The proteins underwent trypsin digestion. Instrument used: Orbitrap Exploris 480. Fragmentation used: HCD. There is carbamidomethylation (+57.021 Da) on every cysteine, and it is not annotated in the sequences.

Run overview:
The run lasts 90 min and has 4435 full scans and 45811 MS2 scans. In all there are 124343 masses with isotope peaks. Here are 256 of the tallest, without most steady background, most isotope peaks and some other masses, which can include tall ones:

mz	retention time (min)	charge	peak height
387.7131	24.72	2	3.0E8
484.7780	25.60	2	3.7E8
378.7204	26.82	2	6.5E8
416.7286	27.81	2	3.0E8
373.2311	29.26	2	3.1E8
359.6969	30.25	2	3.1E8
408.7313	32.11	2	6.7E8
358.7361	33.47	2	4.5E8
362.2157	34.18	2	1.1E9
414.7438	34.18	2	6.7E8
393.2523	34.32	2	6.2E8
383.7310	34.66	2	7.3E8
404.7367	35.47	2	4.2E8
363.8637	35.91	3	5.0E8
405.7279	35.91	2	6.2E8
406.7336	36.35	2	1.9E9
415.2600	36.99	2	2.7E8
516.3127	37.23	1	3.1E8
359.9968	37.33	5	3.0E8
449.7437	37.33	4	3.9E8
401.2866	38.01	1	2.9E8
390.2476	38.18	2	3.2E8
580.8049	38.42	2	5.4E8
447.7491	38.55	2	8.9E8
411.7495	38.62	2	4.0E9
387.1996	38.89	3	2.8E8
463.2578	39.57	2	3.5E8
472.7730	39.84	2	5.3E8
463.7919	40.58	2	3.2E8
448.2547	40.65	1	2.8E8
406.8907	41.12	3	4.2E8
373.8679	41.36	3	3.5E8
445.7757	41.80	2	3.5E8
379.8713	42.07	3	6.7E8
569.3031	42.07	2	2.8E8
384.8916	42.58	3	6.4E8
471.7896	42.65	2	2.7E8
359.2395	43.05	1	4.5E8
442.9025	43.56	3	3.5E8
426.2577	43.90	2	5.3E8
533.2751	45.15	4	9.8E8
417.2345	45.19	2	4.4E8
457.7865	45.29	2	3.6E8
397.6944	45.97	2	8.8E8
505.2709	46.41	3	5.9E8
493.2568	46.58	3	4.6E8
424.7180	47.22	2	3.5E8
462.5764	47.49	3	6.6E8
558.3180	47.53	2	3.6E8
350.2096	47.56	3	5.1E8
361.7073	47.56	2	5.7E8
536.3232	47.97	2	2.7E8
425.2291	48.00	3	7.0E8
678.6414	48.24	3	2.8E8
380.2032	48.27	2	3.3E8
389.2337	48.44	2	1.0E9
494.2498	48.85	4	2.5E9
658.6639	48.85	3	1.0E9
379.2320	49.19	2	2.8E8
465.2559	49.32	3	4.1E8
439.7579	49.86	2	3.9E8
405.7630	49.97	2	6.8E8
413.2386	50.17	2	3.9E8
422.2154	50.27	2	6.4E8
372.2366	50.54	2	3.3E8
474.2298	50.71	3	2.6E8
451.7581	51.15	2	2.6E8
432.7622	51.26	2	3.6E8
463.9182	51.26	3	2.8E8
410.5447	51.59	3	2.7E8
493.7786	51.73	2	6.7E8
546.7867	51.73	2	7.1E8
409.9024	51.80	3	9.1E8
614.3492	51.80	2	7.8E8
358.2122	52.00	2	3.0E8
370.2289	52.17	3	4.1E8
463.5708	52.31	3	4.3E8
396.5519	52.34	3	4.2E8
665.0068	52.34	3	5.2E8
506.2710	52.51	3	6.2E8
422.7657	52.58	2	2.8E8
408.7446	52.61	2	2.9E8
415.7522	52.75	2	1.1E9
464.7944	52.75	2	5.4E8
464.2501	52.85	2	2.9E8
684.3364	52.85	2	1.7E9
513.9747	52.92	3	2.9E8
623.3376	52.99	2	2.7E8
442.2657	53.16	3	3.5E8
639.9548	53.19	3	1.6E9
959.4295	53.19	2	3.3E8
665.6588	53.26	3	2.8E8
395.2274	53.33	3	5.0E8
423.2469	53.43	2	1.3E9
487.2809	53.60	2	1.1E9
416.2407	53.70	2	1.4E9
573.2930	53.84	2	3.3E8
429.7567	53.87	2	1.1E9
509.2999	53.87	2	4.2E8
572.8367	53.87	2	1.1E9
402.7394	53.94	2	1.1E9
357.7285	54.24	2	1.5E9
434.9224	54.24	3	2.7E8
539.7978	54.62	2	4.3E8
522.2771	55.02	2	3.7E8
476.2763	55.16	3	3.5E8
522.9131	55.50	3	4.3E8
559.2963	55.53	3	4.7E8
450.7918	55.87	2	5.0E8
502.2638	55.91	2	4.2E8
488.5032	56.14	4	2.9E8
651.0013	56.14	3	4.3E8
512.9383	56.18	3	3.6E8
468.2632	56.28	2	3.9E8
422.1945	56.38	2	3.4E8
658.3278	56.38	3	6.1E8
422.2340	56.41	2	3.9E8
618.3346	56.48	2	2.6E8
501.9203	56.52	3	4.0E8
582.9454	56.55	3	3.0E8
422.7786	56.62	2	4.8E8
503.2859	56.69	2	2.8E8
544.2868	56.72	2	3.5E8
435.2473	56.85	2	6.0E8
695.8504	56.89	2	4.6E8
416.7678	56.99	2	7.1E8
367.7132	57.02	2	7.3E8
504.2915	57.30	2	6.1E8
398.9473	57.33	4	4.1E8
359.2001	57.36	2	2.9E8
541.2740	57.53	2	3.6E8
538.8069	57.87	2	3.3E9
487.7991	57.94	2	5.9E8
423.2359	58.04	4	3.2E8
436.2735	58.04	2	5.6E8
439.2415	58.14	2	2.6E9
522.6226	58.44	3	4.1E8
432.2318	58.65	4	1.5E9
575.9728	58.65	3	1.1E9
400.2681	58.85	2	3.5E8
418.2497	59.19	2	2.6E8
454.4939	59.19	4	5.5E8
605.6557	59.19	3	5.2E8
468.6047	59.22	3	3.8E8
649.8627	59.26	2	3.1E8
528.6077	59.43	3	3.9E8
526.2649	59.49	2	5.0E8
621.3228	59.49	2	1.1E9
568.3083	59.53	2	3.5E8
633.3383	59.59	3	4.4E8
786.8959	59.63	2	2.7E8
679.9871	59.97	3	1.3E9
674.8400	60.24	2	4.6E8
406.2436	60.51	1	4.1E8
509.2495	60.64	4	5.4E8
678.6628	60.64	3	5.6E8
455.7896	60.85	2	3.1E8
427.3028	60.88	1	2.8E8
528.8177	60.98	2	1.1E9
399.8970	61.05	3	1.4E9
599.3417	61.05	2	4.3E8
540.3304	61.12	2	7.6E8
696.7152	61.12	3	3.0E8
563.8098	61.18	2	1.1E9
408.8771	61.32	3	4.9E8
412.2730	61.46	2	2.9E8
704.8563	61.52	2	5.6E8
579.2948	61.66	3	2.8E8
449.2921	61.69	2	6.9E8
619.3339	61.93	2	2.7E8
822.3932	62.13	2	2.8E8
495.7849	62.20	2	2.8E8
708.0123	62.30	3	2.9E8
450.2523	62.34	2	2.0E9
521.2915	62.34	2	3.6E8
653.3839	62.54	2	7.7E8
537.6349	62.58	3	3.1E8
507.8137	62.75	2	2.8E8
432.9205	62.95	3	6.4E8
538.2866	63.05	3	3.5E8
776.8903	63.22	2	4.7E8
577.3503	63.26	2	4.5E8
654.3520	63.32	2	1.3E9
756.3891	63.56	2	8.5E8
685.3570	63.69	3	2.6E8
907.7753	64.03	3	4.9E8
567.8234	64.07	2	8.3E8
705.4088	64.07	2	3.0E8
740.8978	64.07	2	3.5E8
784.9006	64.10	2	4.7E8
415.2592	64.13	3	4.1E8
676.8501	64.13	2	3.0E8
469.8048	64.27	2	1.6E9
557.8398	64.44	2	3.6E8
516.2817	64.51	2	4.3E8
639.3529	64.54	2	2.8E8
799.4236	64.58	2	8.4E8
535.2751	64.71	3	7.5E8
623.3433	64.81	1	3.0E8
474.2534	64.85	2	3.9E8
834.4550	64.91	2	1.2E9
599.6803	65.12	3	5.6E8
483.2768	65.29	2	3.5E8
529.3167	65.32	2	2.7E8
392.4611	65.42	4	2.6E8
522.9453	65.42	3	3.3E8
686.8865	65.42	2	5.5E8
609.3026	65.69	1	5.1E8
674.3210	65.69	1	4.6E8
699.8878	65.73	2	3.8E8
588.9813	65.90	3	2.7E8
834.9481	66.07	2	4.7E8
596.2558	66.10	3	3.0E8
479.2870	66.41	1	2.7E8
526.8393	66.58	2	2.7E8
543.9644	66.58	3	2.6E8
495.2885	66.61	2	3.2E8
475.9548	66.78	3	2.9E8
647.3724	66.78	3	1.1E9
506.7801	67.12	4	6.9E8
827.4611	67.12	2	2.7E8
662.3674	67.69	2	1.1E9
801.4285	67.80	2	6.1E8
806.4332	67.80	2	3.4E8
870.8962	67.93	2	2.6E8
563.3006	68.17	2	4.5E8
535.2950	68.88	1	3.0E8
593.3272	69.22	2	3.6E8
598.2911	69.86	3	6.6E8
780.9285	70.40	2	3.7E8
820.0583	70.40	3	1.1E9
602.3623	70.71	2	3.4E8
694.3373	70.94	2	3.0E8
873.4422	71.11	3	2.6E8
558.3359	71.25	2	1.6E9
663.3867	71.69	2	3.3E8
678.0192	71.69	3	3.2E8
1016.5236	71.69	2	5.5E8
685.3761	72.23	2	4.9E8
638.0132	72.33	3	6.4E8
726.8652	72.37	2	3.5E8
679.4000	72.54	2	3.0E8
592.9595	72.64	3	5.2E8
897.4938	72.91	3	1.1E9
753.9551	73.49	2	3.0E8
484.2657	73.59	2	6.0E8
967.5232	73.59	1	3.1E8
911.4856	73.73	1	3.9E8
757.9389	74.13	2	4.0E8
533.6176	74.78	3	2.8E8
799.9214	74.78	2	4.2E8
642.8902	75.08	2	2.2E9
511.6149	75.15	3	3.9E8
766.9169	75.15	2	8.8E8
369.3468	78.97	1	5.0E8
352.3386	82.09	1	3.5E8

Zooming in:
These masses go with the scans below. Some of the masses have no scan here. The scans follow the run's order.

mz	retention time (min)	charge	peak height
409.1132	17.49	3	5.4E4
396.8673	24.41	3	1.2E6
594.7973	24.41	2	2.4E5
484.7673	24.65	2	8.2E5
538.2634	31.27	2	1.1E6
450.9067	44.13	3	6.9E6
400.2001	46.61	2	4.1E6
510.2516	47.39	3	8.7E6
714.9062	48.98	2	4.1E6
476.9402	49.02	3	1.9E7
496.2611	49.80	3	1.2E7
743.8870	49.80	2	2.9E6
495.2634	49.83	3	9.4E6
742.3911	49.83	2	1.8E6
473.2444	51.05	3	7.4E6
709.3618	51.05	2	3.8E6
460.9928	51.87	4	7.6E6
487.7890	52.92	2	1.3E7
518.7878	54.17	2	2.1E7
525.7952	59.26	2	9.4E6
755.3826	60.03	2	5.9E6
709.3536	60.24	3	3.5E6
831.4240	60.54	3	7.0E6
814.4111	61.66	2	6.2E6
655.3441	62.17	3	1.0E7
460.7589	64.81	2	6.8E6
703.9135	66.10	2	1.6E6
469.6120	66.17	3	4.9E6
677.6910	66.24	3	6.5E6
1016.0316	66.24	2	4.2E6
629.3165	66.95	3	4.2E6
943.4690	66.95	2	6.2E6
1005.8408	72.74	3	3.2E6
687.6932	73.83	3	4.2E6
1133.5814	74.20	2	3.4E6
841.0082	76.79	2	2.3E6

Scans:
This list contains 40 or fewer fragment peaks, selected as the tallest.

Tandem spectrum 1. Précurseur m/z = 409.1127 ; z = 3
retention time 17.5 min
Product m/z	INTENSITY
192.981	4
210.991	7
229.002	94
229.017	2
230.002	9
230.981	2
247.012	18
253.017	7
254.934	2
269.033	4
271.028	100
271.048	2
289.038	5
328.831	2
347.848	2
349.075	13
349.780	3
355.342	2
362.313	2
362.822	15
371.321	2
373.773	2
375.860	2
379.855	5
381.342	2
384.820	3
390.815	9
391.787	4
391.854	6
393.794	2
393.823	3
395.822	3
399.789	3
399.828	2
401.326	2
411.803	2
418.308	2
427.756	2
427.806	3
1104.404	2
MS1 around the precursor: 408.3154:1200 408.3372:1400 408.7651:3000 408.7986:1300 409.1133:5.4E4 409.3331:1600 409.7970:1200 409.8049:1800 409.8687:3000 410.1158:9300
Peak identities: none made
Hits: no peptide assigned

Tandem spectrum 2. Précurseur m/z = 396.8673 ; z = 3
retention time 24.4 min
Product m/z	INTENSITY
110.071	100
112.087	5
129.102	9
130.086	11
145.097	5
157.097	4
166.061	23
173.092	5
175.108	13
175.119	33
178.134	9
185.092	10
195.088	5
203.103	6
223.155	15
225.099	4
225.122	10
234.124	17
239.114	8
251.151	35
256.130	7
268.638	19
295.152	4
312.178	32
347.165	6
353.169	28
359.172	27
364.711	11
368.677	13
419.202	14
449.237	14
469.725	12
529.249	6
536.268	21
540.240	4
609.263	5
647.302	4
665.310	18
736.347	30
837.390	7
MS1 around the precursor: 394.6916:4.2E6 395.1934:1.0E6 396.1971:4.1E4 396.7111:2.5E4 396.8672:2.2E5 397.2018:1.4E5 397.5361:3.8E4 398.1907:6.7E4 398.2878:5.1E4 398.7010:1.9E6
Peak identities: {"175.119": "y1+ +R", "312.178": "y2+ +H", "449.237": "y3+ +H", "225.122": "y3++", "536.268": "y4+ +S", "268.638": "y4++", "665.310": "y5+ +E", "736.347": "y6+ +A", "368.677": "y6++", "837.390": "y7+ +T", "419.202": "y7++", "469.725": "y8++ +T", "359.172": "y9+++ +H", "251.151": "b2+ +LH", "295.152": "y2-NH3+", "647.302": "y5-H2O+", "529.249": "y9-H2O++", "223.155": "a2+", "145.097": "int(TA-CO)", "173.092": "int(TA)", "175.108": "int(TT-CO)", "185.092": "int(TT-H2O)", "203.103": "int(TT)", "225.099": "int(SH)", "239.114": "int(HT)", "110.071": "imm(H)", "112.087": "imm(R-NH3)"}
Hits:
1. LHTTAESHHR	0.99

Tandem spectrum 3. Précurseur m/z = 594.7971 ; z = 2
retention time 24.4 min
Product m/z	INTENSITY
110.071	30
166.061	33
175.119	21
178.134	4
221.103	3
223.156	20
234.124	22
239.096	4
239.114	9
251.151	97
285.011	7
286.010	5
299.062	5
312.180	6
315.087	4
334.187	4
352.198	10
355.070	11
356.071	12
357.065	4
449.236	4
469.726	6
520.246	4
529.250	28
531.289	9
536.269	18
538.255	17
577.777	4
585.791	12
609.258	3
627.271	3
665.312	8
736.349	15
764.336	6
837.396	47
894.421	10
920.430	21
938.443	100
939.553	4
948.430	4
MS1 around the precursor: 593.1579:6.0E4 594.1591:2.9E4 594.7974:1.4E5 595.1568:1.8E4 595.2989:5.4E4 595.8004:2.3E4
The same neutral mass as scan 2, at another charge and at about the same time. The peaks in common include scan 2's y1+, y2+, y3+, y4+, y5+, y6+, y7+ and y8++.
Peak identities: {"175.119": "y1+ +R", "312.180": "y2+ +H", "449.236": "y3+ +H", "536.269": "y4+ +S", "665.312": "y5+ +E", "736.349": "y6+ +A", "837.396": "y7+ +T", "938.443": "y8+ +T", "469.726": "y8++", "538.255": "y9++ +H", "251.151": "b2+ +LH", "352.198": "b3+ +T", "920.430": "y8-H2O+", "529.250": "y9-H2O++", "334.187": "b3-H2O+", "223.156": "a2+", "585.791": "precursor-H2O++", "221.103": "int(HT-H2O)", "239.114": "int(HT)", "110.071": "imm(H)"}
Hits:
1. LHTTAESHHR	0.99

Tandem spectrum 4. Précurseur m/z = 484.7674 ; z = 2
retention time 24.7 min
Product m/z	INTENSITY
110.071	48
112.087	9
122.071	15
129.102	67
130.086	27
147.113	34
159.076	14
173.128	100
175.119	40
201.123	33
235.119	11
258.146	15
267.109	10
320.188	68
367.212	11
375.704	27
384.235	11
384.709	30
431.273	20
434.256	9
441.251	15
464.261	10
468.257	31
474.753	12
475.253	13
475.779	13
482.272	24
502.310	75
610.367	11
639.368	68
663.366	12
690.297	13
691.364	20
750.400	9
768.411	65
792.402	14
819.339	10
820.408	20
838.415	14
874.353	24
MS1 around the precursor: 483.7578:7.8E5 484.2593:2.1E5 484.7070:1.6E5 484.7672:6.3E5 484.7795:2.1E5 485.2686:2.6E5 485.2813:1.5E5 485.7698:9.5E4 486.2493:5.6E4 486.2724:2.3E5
Peak identities: {"175.119": "y1+ +R", "431.273": "y3+ +QK", "502.310": "y4+ +A", "639.368": "y5+ +H", "320.188": "y5++", "768.411": "y6+ +E", "384.709": "y6++", "441.251": "y7++ +L", "201.123": "b2+ +SL", "750.400": "y6-H2O+", "375.704": "y6-H2O++", "173.128": "a2+", "267.109": "int(EH)", "110.071": "imm(H)", "112.087": "imm(R-NH3)"}
Hits:
1. SLEHAQKR	0.99

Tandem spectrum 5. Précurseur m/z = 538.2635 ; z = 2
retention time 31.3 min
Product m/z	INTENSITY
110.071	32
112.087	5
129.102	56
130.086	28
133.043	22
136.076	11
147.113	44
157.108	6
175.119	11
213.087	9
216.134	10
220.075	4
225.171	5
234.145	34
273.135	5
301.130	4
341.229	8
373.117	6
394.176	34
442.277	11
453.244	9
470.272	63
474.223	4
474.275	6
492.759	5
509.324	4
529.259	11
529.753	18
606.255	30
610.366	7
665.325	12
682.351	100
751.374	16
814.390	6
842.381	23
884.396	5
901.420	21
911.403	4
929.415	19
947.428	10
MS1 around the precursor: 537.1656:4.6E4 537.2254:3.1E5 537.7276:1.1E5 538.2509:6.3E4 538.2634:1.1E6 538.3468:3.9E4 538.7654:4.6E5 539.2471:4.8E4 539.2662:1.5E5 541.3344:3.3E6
Peak identities: {"147.113": "y1+ +K", "234.145": "y2+ +S", "394.176": "y3+ +C", "606.255": "y5+ +PD", "341.229": "b3+ +RLA", "470.272": "b4+ +E", "682.351": "b6+ +PD", "842.381": "b7+ +C", "929.415": "b8+ +S", "129.102": "y1-H2O+", "130.086": "y1-NH3+", "216.134": "y2-H2O+", "453.244": "b4-NH3+", "665.325": "b6-NH3+", "911.403": "b8-H2O+", "442.277": "a4+", "814.390": "a7+", "901.420": "a8+", "529.259": "precursor-H2O++", "529.753": "precursor-NH3++", "213.087": "int(PD)", "373.117": "int(PDC)", "112.087": "imm(R-NH3)", "133.043": "imm(C(cam))"}
Hits:
1. RLAEPDCSK	0.99

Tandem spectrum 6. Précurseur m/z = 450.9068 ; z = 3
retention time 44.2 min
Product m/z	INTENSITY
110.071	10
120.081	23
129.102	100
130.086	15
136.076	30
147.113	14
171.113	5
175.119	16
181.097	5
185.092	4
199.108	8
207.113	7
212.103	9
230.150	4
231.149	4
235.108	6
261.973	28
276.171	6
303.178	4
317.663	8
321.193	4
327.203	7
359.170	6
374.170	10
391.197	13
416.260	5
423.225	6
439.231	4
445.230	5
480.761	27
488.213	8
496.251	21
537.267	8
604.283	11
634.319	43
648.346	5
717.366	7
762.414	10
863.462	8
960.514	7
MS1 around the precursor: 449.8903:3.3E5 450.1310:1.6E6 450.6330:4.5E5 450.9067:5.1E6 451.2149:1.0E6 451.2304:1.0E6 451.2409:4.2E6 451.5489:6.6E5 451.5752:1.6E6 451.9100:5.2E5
Peak identities: {"147.113": "y1+ +K", "423.225": "y3+ +FE", "537.267": "y4+ +N", "634.319": "y5+ +P", "317.663": "y5++", "762.414": "y6+ +K", "863.462": "y7+ +T", "960.514": "y8+ +P", "480.761": "y8++", "276.171": "b2+ +KF", "391.197": "b3+ +D", "129.102": "y1-H2O+", "130.086": "y1-NH3+", "374.170": "b3-NH3+", "445.230": "precursor-NH3+++", "327.203": "int(PTK)", "359.170": "int(PNF)", "488.213": "int(PNFE)", "120.081": "imm(F)"}
Hits:
1. KFDPTKPNFEK	0.99

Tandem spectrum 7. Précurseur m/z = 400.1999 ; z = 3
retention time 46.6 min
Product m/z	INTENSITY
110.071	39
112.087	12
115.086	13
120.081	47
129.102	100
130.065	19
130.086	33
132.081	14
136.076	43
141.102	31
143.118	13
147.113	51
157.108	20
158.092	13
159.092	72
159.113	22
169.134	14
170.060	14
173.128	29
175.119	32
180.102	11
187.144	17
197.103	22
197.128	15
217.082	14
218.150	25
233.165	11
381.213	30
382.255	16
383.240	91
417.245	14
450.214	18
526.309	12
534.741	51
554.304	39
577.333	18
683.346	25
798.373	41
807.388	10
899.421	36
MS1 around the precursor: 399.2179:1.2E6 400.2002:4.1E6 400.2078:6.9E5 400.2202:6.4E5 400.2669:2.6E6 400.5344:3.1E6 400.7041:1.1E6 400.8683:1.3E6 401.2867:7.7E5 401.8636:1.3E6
Peak identities: none made
Hits: none found

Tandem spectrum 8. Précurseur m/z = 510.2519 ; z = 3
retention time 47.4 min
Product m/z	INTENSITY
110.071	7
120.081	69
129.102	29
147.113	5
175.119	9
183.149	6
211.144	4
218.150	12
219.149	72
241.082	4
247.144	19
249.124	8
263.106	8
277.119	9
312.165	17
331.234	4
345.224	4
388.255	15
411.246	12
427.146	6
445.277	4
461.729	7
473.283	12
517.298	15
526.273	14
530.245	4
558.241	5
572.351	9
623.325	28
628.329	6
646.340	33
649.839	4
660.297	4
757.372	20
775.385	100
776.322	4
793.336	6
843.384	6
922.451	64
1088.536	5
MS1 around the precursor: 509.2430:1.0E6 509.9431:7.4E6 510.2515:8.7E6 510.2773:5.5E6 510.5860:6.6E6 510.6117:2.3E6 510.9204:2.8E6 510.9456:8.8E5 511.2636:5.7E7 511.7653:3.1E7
Peak identities: {"175.119": "y1+ +R", "411.246": "y3+ +VH", "526.273": "y4+ +D", "623.325": "y5+ +P", "312.165": "y5++", "628.329": "y10++", "793.336": "b7+", "660.297": "b6-H2O+", "110.071": "imm(H)", "120.081": "imm(F)"}
Hits:
1. EGSKFEDLPDVHR	0.99
Likely co-fragmented peptide: TKGEPGTGDIVQAVR (3+), giving y3+ 345.224, y4+ 473.283, y5+ 572.351, b9+ 843.384

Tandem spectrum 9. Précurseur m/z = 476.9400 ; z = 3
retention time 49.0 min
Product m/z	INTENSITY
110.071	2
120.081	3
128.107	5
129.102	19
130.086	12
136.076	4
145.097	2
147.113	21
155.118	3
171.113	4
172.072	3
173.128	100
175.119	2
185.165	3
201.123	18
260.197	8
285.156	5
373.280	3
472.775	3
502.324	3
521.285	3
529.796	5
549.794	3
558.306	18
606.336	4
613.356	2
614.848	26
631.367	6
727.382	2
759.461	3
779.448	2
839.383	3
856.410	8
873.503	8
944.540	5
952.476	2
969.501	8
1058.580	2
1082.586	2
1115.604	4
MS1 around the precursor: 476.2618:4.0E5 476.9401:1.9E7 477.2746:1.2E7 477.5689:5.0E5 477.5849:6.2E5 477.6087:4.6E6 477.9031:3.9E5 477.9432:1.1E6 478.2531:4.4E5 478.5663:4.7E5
Peak identities: {"147.113": "y1+ +K", "260.197": "y2+ +L", "373.280": "y3+ +L", "502.324": "y4+ +E", "631.367": "y5+ +E", "759.461": "y6+ +K", "873.503": "y7+ +N", "944.540": "y8+ +A", "472.775": "y8++", "1058.580": "y9+ +N", "529.796": "y9++", "1115.604": "y10+ +G", "558.306": "y10++", "614.848": "y11++ +L", "201.123": "b2+ +TV", "129.102": "y1-H2O+", "130.086": "y1-NH3+", "613.356": "y5-H2O+", "521.285": "y9-NH3++", "549.794": "y10-NH3++", "606.336": "y11-NH3++", "173.128": "a2+", "171.113": "int(LG)", "172.072": "int(GN)", "285.156": "int(LGN)"}
Hits:
1. TVLGNANKEELLK	0.99

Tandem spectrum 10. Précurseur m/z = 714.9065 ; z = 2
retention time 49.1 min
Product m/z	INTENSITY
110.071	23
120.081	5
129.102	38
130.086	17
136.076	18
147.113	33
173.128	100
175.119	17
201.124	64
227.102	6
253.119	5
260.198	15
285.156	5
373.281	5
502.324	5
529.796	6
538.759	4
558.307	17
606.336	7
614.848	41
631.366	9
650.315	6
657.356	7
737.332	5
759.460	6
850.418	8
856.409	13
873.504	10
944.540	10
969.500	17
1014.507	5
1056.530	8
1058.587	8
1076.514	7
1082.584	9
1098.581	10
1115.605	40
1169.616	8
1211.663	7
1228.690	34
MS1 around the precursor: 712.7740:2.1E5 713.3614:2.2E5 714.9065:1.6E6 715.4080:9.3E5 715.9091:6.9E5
The same neutral mass as scan 9, at another charge and at about the same time. The peaks in common include scan 9's y6+, y7+, y8+, y9+, y9++, y10+, y10++ and y11++.
Peak identities: {"147.113": "y1+ +K", "260.198": "y2+ +L", "373.281": "y3+ +L", "502.324": "y4+ +E", "631.366": "y5+ +E", "759.460": "y6+ +K", "873.504": "y7+ +N", "944.540": "y8+ +A", "1058.587": "y9+ +N", "529.796": "y9++", "1115.605": "y10+ +G", "558.307": "y10++", "1228.690": "y11+ +L", "614.848": "y11++", "201.124": "b2+ +TV", "1056.530": "b10+", "1169.616": "b11+ +L", "129.102": "y1-H2O+", "130.086": "y1-NH3+", "1098.581": "y10-NH3+", "1211.663": "y11-NH3+", "606.336": "y11-NH3++", "173.128": "a2+", "285.156": "int(LGN)"}
Hits:
1. TVLGNANKEELLK	0.99

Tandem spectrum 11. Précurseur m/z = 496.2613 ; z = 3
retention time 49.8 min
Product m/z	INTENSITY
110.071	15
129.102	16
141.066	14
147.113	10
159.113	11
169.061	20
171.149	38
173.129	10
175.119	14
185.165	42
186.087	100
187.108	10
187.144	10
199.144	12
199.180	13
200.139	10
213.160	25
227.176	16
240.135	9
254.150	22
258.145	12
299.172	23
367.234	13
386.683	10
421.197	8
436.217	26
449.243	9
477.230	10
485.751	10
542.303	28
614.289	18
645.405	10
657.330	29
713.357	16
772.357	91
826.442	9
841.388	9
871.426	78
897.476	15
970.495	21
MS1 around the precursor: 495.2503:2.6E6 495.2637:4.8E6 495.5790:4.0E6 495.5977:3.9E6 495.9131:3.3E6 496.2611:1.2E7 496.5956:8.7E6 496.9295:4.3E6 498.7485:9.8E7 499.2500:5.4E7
Peak identities: {"147.113": "y1+ +K", "477.230": "y5+", "614.289": "y6+ +H", "713.357": "y7+ +V", "826.442": "y8+ +I", "897.476": "y9+ +A", "449.243": "y9++", "129.102": "y1-H2O+", "258.145": "y2-H2O+", "110.071": "imm(H)"}
Hits:
1. ESIASVAIVHGGSEK with an M+3 precursor	0.90

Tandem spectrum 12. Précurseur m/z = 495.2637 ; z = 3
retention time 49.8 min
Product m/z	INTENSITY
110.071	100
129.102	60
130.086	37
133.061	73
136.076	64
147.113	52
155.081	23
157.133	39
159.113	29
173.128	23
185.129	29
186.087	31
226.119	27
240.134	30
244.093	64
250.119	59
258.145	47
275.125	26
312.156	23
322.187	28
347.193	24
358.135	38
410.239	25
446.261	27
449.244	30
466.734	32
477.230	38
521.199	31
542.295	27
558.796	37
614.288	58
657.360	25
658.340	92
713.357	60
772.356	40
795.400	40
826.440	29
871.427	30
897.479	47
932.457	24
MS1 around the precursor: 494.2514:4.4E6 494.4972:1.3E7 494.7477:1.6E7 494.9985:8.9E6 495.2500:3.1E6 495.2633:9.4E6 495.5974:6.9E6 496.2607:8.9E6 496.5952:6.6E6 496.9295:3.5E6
Peak identities: {"147.113": "y1+ +K", "477.230": "y5+", "614.288": "y6+ +H", "713.357": "y7+ +V", "826.440": "y8+ +I", "897.479": "y9+ +A", "449.244": "y9++", "542.295": "y11++ +SV", "658.340": "b7+", "129.102": "y1-H2O+", "130.086": "y1-NH3+", "258.145": "y2-H2O+", "312.156": "b3-H2O+", "110.071": "imm(H)"}
Hits:
1. ESIASVAIVHGGSEK	0.99

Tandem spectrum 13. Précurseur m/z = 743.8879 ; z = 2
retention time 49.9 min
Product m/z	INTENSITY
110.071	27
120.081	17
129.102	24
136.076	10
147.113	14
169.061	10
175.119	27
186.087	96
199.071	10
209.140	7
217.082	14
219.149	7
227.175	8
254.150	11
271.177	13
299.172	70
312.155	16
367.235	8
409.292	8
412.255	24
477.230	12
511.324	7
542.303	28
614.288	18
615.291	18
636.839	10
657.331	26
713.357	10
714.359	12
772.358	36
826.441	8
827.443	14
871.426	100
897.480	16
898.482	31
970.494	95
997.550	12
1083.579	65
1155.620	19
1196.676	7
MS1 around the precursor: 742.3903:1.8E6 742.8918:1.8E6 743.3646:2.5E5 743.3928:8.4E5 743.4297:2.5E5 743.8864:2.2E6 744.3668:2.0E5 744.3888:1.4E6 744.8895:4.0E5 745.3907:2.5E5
Peak identities: {"147.113": "y1+ +K", "477.230": "y5+", "614.288": "y6+ +H", "713.357": "y7+ +V", "826.441": "y8+ +I", "897.480": "y9+ +A", "1083.579": "y11+ +SV", "217.082": "b2+ +ES", "129.102": "y1-H2O+", "199.071": "b2-H2O+", "312.155": "b3-H2O+", "110.071": "imm(H)", "615.291": "y6+ iso1", "714.359": "y7+ iso1", "827.443": "y8+ iso1", "898.482": "y9+ iso1"}
Hits:
1. ESIASVAIVHGGSEK with an M+3 precursor	0.90

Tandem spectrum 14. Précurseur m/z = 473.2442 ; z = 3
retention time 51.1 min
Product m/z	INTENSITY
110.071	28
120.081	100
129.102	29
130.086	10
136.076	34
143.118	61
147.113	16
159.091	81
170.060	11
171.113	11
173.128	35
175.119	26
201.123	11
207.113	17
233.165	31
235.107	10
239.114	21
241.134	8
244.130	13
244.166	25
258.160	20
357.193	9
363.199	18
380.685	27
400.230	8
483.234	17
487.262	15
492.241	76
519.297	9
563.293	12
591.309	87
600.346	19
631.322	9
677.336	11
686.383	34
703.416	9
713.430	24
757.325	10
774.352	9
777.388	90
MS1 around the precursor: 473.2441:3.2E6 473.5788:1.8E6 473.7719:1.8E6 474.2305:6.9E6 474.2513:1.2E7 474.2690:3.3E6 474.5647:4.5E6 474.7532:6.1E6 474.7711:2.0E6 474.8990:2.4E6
Peak identities: {"147.113": "y1+ +K", "519.297": "y4+ +CVI", "703.416": "y6+ +AL", "129.102": "y1-H2O+", "130.086": "y1-NH3+", "686.383": "y6-NH3+"}
Hits:
1. KAPCEEALCVIK	0.90

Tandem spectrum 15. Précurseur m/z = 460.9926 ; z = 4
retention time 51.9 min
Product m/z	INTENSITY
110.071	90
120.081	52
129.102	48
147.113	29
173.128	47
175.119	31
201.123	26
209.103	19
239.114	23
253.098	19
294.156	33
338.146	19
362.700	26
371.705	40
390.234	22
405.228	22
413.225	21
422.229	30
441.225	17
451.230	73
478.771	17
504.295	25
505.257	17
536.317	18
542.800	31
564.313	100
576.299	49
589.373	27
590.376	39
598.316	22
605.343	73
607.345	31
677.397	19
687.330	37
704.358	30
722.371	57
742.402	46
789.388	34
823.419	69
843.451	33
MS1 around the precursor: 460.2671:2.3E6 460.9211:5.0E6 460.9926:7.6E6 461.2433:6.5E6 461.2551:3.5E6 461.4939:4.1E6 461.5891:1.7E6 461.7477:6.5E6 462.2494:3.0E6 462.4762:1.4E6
Peak identities: {"175.119": "y1+ +R", "405.228": "y3+ +VM", "504.295": "y4+ +V", "605.343": "y5+ +T", "742.402": "y6+ +H", "371.705": "y6++", "843.451": "y7+ +T", "422.229": "y7++", "478.771": "y8++ +L", "542.800": "y10++ +GA", "294.156": "b3+ +GVH", "441.225": "b4+ +F", "362.700": "y6-H2O++", "413.225": "y7-H2O++", "598.316": "y11-NH3++", "129.102": "a2+", "173.128": "int(TV-CO)", "201.123": "int(TV)", "239.114": "int(TH)", "110.071": "imm(H)", "120.081": "imm(F)"}
Hits:
1. GVHFTSQGALTHTVVMR	0.99
Likely co-fragmented peptide: HAELLLQADGSVK (3+), giving y1+ 147.113, b2+ 209.103, b3+ 338.146, y4+ 390.234, b4+ 451.230, b5+ 564.313, y6+ 576.299, b6+ 677.397, y7+ 704.358

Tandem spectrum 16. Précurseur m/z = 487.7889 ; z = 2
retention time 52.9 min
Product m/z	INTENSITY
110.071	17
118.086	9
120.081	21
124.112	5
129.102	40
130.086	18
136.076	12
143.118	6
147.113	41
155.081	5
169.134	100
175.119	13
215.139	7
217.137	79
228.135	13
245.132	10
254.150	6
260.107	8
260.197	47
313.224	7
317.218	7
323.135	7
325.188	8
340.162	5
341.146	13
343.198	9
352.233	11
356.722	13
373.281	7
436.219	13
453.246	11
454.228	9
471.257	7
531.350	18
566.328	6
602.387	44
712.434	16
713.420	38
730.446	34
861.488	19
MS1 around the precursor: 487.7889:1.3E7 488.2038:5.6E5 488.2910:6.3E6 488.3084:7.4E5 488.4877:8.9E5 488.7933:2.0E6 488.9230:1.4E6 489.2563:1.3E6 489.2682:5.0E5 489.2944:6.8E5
Peak identities: {"147.113": "y1+ +K", "260.197": "y2+ +I", "373.281": "y3+ +L", "531.350": "y5+ +GT", "602.387": "y6+ +A", "730.446": "y7+ +Q", "861.488": "y8+ +M", "245.132": "b2+ +LM", "129.102": "y1-H2O+", "130.086": "y1-NH3+", "712.434": "y7-H2O+", "713.420": "y7-NH3+", "356.722": "y7-H2O++", "217.137": "a2+", "215.139": "int(TL)", "260.107": "int(MQ)", "343.198": "int(AGTL)"}
Hits:
1. LMQAGTLIK	0.99

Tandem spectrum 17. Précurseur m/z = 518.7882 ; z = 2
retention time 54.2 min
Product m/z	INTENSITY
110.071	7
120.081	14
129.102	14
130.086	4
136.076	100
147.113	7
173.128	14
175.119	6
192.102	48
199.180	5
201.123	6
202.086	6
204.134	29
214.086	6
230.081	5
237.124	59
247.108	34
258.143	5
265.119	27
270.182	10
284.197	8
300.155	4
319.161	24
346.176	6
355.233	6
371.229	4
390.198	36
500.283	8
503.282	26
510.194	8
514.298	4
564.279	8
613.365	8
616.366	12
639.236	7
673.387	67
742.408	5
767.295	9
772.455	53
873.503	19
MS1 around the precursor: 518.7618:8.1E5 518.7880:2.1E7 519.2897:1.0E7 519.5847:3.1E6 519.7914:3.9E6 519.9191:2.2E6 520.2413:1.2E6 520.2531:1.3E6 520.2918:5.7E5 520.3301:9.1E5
Peak identities: {"147.113": "y1+ +K", "204.134": "y2+ +G", "319.161": "y3+ +D", "390.198": "y4+ +A", "503.282": "y5+ +I", "616.366": "y6+ +L", "673.387": "y7+ +G", "772.455": "y8+ +V", "873.503": "y9+ +T", "265.119": "b2+ +YT", "129.102": "y1-H2O+", "130.086": "y1-NH3+", "247.108": "b2-H2O+", "346.176": "b3-H2O+", "237.124": "a2+", "173.128": "int(TV-CO)", "201.123": "int(TV)", "258.143": "int(TVG)", "270.182": "int(VGL)", "284.197": "int(GLI)", "300.155": "int(IAD)", "355.233": "int(GLIA)", "371.229": "int(TVGL)", "136.076": "imm(Y)"}
Hits:
1. YTVGLIADGK	0.99
Likely co-fragmented peptide: HGEDAEQLILEM(ox)R (3+), giving y1+ 175.119, b5+ 510.194, y4+ 564.279, b6+ 639.236, b7+ 767.295

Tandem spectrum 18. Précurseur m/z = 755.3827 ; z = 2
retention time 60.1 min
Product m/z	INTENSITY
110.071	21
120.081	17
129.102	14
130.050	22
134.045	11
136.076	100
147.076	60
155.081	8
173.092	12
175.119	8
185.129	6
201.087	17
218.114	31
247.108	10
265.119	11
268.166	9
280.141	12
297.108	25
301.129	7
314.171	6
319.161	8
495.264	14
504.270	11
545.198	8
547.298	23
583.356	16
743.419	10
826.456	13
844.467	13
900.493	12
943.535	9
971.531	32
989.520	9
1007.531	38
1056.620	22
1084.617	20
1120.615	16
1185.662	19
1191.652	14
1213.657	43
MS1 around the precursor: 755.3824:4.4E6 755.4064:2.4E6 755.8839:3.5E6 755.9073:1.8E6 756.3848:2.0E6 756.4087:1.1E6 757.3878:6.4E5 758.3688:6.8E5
Peak identities: {"134.045": "y1+ +D", "297.108": "y2+ +Y", "201.087": "b2+ +AE", "314.171": "b3+ +L", "583.356": "b5+ +LR", "900.493": "b8+ +PGY", "971.531": "b9+ +A", "1084.617": "b10+ +I", "1213.657": "b11+ +E", "173.092": "a2+", "943.535": "a9+", "1056.620": "a10+", "1185.662": "a11+", "136.076": "imm(Y)"}
Hits:
1. AELLRPGYAIEYD	0.99

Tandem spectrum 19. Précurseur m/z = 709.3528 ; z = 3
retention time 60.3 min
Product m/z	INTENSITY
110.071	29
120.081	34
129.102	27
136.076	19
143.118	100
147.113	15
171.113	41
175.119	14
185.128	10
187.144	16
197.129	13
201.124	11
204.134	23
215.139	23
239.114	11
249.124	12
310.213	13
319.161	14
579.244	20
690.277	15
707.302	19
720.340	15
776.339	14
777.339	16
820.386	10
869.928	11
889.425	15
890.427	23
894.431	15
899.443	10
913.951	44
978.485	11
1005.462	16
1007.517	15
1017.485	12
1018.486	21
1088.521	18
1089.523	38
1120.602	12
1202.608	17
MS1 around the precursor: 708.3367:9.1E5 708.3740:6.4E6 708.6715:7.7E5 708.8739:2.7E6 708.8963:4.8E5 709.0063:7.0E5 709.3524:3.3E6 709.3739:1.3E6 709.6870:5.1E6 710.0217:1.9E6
Peak identities: {"147.113": "y1+ +K", "204.134": "y2+ +G", "319.161": "y3+ +D", "579.244": "y5+ +ME", "707.302": "y6+ +Q", "820.386": "y7+ +I", "913.951": "y16++", "171.113": "b2+ +GI", "129.102": "y1-H2O+", "690.277": "y6-NH3+", "143.118": "a2+"}
Hits:
1. GIEPVDRPDVDLIQMEDGK	0.90

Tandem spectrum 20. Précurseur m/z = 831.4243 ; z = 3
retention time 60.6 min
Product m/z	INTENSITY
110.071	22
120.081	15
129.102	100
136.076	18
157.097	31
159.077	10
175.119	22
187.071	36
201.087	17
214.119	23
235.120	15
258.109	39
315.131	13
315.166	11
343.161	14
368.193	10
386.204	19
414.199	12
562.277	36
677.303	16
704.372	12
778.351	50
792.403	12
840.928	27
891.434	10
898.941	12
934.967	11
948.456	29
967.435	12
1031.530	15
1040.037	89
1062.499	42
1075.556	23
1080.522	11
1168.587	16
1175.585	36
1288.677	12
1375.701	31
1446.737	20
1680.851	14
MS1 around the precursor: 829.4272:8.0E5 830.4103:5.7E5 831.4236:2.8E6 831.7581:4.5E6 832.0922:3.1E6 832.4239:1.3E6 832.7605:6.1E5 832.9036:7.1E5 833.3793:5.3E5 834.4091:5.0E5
Peak identities: {"175.119": "y1+ +R", "562.277": "y5+", "677.303": "y6+ +D", "778.351": "y7+ +T", "891.434": "y8+ +I", "948.456": "y9+ +G", "1062.499": "y10+ +N", "1175.585": "y11+ +I", "1288.677": "y12+ +I", "1375.701": "y13+ +S", "1446.737": "y14+ +A", "792.403": "y15++ +H", "1680.851": "y16+ +P", "840.928": "y16++", "934.967": "y18++ +TS", "1040.037": "y20++ +PL", "1075.556": "y21++ +A", "1168.587": "y23++ +GE", "157.097": "b2+ +GV", "214.119": "b3+ +G", "343.161": "b4+ +E", "414.199": "b5+ +A", "1031.530": "y20-NH3++", "129.102": "a2+", "315.166": "a4+", "386.204": "a5+", "159.077": "int(AS)", "187.071": "int(GE)", "201.087": "int(EA)", "235.120": "int(PH)", "258.109": "int(GEA)", "110.071": "imm(H)"}
Hits:
1. GVGEAPLTSPHASIINGITDACGVR	0.99

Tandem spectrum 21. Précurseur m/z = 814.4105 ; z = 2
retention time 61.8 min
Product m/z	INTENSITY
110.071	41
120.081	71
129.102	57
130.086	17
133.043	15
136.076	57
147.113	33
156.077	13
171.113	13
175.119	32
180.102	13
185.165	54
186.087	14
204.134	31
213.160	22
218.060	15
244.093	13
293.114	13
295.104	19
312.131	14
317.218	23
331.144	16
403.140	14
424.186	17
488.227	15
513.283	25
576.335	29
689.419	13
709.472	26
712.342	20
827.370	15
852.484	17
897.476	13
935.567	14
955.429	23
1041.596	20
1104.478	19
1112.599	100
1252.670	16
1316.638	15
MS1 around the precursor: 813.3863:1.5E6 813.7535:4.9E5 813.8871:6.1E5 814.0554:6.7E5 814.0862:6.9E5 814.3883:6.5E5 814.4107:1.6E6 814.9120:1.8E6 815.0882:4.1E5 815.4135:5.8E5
Peak identities: {"147.113": "y1+ +K", "576.335": "y6+", "689.419": "y7+ +I", "852.484": "y8+ +Y", "1112.599": "y10+ +PY", "186.087": "b2+ +AN", "403.140": "b4+ +CG", "129.102": "y1-H2O+", "130.086": "y1-NH3+", "331.144": "int(CGL)", "424.186": "int(PYY)", "133.043": "imm(C(cam))", "136.076": "imm(Y)"}
Hits:
1. ANCGLPYYIGGTITK	0.99

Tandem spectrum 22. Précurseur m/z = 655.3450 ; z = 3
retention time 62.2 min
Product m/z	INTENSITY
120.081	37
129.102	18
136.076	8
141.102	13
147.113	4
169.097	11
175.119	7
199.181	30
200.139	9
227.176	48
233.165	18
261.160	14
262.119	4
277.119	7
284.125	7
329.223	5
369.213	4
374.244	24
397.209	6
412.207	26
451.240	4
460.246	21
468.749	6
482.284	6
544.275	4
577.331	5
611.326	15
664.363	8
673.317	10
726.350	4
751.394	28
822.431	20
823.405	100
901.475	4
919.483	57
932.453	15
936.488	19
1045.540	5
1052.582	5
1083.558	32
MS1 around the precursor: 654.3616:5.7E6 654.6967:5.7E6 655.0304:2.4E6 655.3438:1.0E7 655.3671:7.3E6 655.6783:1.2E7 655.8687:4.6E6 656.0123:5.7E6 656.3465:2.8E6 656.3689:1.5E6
Peak identities: {"175.119": "y1+ +R", "577.331": "y5+", "664.363": "y6+ +S", "751.394": "y7+ +S", "822.431": "y8+ +A", "919.483": "y9+ +P", "460.246": "y9++", "932.453": "b8+", "1045.540": "b9+ +I", "901.475": "y9-H2O+", "451.240": "y9-H2O++", "284.125": "int(PDA)", "369.213": "int(IPAS)", "397.209": "int(PDAI)", "544.275": "int(PDAIF)", "673.317": "int(PDAIFE)", "120.081": "imm(F)"}
Hits:
1. MKPDAIFEIPASSSTITR	0.90

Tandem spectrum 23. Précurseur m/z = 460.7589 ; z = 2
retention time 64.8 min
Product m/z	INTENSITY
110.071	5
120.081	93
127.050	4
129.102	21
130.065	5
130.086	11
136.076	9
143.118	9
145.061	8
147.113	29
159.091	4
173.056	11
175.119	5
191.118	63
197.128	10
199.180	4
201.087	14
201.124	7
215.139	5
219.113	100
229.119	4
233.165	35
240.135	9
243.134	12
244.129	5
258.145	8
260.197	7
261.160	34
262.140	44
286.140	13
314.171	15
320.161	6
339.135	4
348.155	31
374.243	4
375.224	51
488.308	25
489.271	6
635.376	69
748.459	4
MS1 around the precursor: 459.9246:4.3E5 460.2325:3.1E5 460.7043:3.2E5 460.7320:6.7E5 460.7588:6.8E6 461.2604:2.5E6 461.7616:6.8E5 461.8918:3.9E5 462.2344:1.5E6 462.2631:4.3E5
Peak identities: {"147.113": "y1+ +K", "262.140": "y2+ +D", "375.224": "y3+ +L", "488.308": "y4+ +I", "635.376": "y5+ +F", "748.459": "y6+ +I", "173.056": "b2+ +DG", "286.140": "b3+ +I", "129.102": "y1-H2O+", "130.086": "y1-NH3+", "244.129": "y2-H2O+", "145.061": "a2+", "258.145": "a3+", "201.124": "int(LD-CO)", "229.119": "int(LD)", "233.165": "int(IF-CO)", "261.160": "int(IF)", "374.243": "int(IFI)", "489.271": "int(FILD)", "120.081": "imm(F)"}
Hits:
1. DGIFILDK	0.99

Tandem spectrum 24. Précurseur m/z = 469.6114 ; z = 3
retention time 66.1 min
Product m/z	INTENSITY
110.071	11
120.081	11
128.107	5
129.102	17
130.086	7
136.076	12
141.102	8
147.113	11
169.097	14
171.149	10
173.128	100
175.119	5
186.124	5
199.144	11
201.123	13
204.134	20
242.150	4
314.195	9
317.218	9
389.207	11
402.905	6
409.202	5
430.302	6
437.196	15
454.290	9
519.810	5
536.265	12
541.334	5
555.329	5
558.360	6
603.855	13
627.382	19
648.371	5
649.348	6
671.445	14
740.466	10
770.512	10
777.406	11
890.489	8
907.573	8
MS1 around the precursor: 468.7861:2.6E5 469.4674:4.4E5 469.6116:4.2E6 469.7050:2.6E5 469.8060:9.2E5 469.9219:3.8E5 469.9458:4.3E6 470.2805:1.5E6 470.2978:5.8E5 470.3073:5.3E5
Peak identities: {"147.113": "y1+ +K", "204.134": "y2+ +G", "317.218": "y3+ +L", "430.302": "y4+ +L", "558.360": "y5+ +Q", "671.445": "y6+ +I", "770.512": "y7+ +V", "907.573": "y8+ +H", "454.290": "y8++", "519.810": "y9++ +M", "555.329": "y10++ +A", "603.855": "y11++ +P", "402.905": "y11+++", "201.123": "b2+ +SI", "129.102": "y1-H2O+", "130.086": "y1-NH3+", "186.124": "y2-H2O+", "541.334": "y5-NH3+", "173.128": "a2+", "141.102": "int(PA-CO)", "169.097": "int(PA)", "242.150": "int(IQ)", "437.196": "int(PAMH)", "536.265": "int(PAMHV)", "649.348": "int(PAMHVI)", "110.071": "imm(H)"}
Hits:
1. SIPAMHVIQLLGK	0.99

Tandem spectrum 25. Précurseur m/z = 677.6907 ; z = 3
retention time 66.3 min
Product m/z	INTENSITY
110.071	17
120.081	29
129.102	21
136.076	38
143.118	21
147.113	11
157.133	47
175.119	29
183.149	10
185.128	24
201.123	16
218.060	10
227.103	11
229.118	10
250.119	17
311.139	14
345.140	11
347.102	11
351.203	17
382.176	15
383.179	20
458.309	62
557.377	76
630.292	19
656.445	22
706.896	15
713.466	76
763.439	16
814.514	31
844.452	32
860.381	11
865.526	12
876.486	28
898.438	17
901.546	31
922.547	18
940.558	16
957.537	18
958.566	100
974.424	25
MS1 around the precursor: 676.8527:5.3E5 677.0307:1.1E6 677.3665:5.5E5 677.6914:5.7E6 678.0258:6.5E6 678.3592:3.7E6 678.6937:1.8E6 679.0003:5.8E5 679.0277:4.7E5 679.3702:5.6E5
Peak identities: {"175.119": "y1+ +R", "458.309": "y4+ +GLL", "557.377": "y5+ +V", "656.445": "y6+ +V", "713.466": "y7+ +G", "814.514": "y8+ +T", "901.546": "y9+ +S", "958.566": "y10+ +G", "185.128": "b2+ +AL", "630.292": "b6+", "860.381": "b8+ +TE", "974.424": "b9+ +N", "940.558": "y10-H2O+", "157.133": "a2+", "201.123": "int(VT)", "218.060": "int(GC)", "229.118": "int(EV)", "345.140": "int(TEN)", "347.102": "int(GCE)"}
Hits:
1. ALGCEVTENVGSTGVVGLLR	0.99

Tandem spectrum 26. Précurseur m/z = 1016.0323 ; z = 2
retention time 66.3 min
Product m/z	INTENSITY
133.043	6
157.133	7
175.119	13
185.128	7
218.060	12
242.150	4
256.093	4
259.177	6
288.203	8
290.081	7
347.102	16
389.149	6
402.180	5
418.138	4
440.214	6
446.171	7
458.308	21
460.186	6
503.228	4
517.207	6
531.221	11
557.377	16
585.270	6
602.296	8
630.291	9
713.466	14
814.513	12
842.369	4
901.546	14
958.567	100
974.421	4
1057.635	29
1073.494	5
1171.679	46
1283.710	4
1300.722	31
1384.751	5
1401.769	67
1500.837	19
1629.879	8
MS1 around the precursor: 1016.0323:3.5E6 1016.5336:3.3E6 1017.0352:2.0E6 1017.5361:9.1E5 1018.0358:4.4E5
Same neutral mass as scan 25, at another charge and at about the same time. Recurring here: scan 25's b9+, y1+, y4+, y5+, y7+, y8+, y9+ and y10+.
Peak identities: {"175.119": "y1+ +R", "288.203": "y2+ +L", "458.308": "y4+ +GL", "557.377": "y5+ +V", "713.466": "y7+ +GV", "814.513": "y8+ +T", "901.546": "y9+ +S", "958.567": "y10+ +G", "1057.635": "y11+ +V", "1171.679": "y12+ +N", "1300.722": "y13+ +E", "1401.769": "y14+ +T", "1500.837": "y15+ +V", "1629.879": "y16+ +E", "185.128": "b2+ +AL", "242.150": "b3+ +G", "402.180": "b4+ +C", "531.221": "b5+ +E", "630.291": "b6+ +V", "974.421": "b9+ +TEN", "1073.494": "b10+ +V", "1384.751": "y14-NH3+", "842.369": "b8-H2O+", "157.133": "a2+", "503.228": "a5+", "602.296": "a6+", "218.060": "int(GC)", "290.081": "int(CE)", "347.102": "int(GCE)", "389.149": "int(CEV)", "446.171": "int(GCEV)", "460.186": "int(LGCE)", "133.043": "imm(C(cam))"}
Hits:
1. ALGCEVTENVGSTGVVGLLR	0.99

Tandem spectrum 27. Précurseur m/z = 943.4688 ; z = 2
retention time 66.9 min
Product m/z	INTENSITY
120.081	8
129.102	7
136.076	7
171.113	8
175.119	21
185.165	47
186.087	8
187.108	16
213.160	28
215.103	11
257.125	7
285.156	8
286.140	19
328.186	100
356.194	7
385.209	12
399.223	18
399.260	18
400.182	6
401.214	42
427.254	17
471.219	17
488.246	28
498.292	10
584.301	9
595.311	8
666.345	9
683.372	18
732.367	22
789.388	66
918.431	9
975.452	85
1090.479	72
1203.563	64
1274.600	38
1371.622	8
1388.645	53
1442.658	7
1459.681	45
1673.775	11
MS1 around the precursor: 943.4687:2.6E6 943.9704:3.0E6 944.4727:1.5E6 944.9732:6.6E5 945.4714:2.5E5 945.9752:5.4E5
Peak identities: {"175.119": "y1+ +R", "401.214": "y3+ +PE", "488.246": "y4+ +S", "732.367": "y6+ +PF", "789.388": "y7+ +G", "918.431": "y8+ +E", "975.452": "y9+ +G", "1090.479": "y10+ +D", "1203.563": "y11+ +L", "1274.600": "y12+ +A", "1388.645": "y13+ +N", "1459.681": "y14+ +A", "1673.775": "y16+ +DV", "213.160": "b2+ +VI", "328.186": "b3+ +D", "427.254": "b4+ +V", "498.292": "b5+ +A", "683.372": "b7+ +NA", "471.219": "y4-NH3+", "1371.622": "y13-NH3+", "1442.658": "y14-NH3+", "595.311": "b6-NH3+", "666.345": "b7-NH3+", "185.165": "a2+", "399.260": "a4+", "171.113": "int(VA)", "186.087": "int(AN)", "187.108": "int(DV-CO)", "215.103": "int(DV)", "257.125": "int(ANA)", "285.156": "int(VAN)", "286.140": "int(DVA)", "356.194": "int(VANA)", "399.223": "int(IDVA)", "400.182": "int(DVAN)", "120.081": "imm(F)"}
Hits:
1. VIDVANALDGEGPFSPER	0.99

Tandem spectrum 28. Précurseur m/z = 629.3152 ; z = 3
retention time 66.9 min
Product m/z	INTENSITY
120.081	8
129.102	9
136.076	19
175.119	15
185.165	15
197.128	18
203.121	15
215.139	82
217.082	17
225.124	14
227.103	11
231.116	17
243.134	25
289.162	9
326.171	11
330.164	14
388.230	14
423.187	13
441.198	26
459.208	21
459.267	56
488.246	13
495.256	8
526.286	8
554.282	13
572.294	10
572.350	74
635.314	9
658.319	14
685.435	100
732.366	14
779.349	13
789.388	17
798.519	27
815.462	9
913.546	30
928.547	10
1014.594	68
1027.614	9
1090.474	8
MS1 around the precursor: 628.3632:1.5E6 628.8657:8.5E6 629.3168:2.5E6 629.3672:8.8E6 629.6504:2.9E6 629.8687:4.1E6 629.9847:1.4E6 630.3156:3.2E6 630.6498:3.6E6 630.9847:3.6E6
The same neutral mass as scan 27, in a different charge state and at about the same time. Shared peaks include that scan's y1+, y4+, y6+, y7+ and y10+.
Peak identities: {"175.119": "y1+ +R", "488.246": "y4+ +SPE", "635.314": "y5+ +F", "732.366": "y6+ +P", "789.388": "y7+ +G", "1090.474": "y10+ +DGE", "185.165": "a2+", "120.081": "imm(F)"}
Hits:
1. VIDVANALDGEGPFSPER	0.90

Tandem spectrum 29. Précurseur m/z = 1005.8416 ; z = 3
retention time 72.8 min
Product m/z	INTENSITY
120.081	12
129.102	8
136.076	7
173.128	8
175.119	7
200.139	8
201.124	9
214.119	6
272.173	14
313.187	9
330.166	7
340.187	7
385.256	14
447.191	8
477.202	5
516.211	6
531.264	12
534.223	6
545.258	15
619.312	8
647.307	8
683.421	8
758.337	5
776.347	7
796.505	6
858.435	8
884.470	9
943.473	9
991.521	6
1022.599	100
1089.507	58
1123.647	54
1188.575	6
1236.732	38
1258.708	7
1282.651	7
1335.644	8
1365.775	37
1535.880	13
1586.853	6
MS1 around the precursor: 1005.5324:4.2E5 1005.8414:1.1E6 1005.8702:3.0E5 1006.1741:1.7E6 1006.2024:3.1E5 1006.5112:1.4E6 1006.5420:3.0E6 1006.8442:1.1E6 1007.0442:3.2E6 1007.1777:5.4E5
Peak identities: {"175.119": "y1+ +R", "531.264": "y5+", "1089.507": "y11+", "545.258": "y11++", "1188.575": "y12+ +V", "1335.644": "y13+ +F", "943.473": "b8+", "1282.651": "b11+ +PLE", "858.435": "y17-H2O++", "120.081": "b2-H2O++", "340.187": "int(PLE)"}
Hits:
1. KQELTEVDPLEIDGIFVPGAAFDGQGNR	0.90
Likely co-fragmented peptide: SLEM(ox)GLELTPEIQAVLPR (2+), giving b2+ 201.124, y2+ 272.173, b3+ 330.166, y3+ 385.256, b4+ 477.202, b5+ 534.223, b6+ 647.307, y6+ 683.421, b7+ 776.347, y7+ 796.505, y9+ 1022.599, y10+ 1123.647, y11+ 1236.732, y12+ 1365.775, y14+ 1535.880

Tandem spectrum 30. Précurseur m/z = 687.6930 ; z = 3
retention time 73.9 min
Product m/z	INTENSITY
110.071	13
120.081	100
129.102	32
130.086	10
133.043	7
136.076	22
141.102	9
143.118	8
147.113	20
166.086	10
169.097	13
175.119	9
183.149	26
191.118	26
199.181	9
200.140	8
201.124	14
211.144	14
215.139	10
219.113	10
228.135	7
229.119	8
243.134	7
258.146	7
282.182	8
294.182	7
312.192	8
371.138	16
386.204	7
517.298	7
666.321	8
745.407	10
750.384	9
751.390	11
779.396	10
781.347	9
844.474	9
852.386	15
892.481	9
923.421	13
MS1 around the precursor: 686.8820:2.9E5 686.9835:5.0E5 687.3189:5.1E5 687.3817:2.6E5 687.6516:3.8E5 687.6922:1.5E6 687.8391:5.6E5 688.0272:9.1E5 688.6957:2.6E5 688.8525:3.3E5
Peak identities: {"147.113": "y1+ +K", "666.321": "y6+", "781.347": "y7+ +D", "852.386": "y8+ +A", "923.421": "y9+ +A", "258.146": "b3+ +TGV", "129.102": "y1-H2O+", "130.086": "y1-NH3+", "136.076": "imm(Y)"}
Hits:
1. TGVGDVLIGAAALAADYNGANK	0.90

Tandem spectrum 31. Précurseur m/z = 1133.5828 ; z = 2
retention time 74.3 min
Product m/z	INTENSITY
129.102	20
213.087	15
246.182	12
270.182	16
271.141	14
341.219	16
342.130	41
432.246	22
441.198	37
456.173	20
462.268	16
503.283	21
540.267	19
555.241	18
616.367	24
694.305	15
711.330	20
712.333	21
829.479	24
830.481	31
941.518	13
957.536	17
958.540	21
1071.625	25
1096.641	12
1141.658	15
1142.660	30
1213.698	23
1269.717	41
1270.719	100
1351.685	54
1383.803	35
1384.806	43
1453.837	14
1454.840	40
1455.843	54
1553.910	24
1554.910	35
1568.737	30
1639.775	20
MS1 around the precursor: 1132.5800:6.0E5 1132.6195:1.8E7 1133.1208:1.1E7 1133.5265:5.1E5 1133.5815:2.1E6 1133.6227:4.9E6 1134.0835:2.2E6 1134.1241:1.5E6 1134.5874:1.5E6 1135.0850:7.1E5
Peak identities: {"462.268": "y4+", "1351.685": "y13+", "1568.737": "y15+ +GC", "1639.775": "y16+ +A"}
Hits:
1. LMLGVLAGCPFSATLTGDSSIR	0.60

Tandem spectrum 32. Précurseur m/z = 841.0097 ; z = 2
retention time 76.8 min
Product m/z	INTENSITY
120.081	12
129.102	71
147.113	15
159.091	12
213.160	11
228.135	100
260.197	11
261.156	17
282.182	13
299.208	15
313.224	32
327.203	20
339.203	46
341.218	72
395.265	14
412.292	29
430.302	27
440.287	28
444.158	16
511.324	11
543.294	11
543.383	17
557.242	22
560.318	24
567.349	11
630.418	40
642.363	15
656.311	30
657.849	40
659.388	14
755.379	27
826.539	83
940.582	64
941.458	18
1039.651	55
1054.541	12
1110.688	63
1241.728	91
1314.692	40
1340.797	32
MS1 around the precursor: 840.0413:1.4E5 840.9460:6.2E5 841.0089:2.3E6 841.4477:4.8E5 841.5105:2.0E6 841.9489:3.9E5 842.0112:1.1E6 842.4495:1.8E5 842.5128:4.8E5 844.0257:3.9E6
Peak identities: {"147.113": "y1+ +K", "260.197": "y2+ +L", "430.302": "y4+ +GL", "543.383": "y5+ +L", "630.418": "y6+ +S", "826.539": "y8+ +PV", "940.582": "y9+ +N", "1039.651": "y10+ +V", "1110.688": "y11+ +A", "1241.728": "y12+ +M", "1340.797": "y13+ +V", "228.135": "b3+ +GGL", "341.218": "b4+ +L", "440.287": "b5+ +V", "642.363": "b7+ +MA", "129.102": "y1-H2O+", "412.292": "y4-H2O+", "511.324": "y10-H2O++", "313.224": "a4+", "213.160": "int(LV)", "567.349": "int(PVSLGL)"}
Hits:
1. GGLLVMAVNPVSLGLLK	0.99

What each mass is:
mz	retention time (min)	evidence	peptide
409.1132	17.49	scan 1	not assigned
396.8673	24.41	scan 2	LHTTAESHHR
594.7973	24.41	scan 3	LHTTAESHHR
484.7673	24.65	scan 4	SLEHAQKR
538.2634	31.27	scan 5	RLAEPDCSK
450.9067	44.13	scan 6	KFDPTKPNFEK
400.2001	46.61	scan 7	not assigned
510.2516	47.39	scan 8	EGSKFEDLPDVHR
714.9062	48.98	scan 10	TVLGNANKEELLK
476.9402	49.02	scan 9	TVLGNANKEELLK
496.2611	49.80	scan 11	ESIASVAIVHGGSEK with an M+3 precursor
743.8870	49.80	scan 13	ESIASVAIVHGGSEK with an M+3 precursor
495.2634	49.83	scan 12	ESIASVAIVHGGSEK
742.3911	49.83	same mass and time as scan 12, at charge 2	ESIASVAIVHGGSEK
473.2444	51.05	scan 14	KAPCEEALCVIK
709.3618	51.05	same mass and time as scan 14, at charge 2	KAPCEEALCVIK
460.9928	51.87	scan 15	GVHFTSQGALTHTVVMR
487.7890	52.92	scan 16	LMQAGTLIK
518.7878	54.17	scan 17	YTVGLIADGK
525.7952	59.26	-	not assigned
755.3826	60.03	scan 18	AELLRPGYAIEYD
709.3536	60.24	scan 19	GIEPVDRPDVDLIQMEDGK
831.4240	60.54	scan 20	GVGEAPLTSPHASIINGITDACGVR
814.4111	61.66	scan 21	ANCGLPYYIGGTITK
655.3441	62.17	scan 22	MKPDAIFEIPASSSTITR
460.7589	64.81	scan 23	DGIFILDK
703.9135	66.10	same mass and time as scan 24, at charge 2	SIPAMHVIQLLGK
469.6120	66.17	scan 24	SIPAMHVIQLLGK
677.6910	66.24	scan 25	ALGCEVTENVGSTGVVGLLR
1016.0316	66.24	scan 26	ALGCEVTENVGSTGVVGLLR
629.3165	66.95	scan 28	VIDVANALDGEGPFSPER
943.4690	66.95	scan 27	VIDVANALDGEGPFSPER
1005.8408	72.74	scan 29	KQELTEVDPLEIDGIFVPGAAFDGQGNR
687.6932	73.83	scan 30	TGVGDVLIGAAALAADYNGANK
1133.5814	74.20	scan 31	LMLGVLAGCPFSATLTGDSSIR (uncertain)
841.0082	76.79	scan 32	GGLLVMAVNPVSLGLLK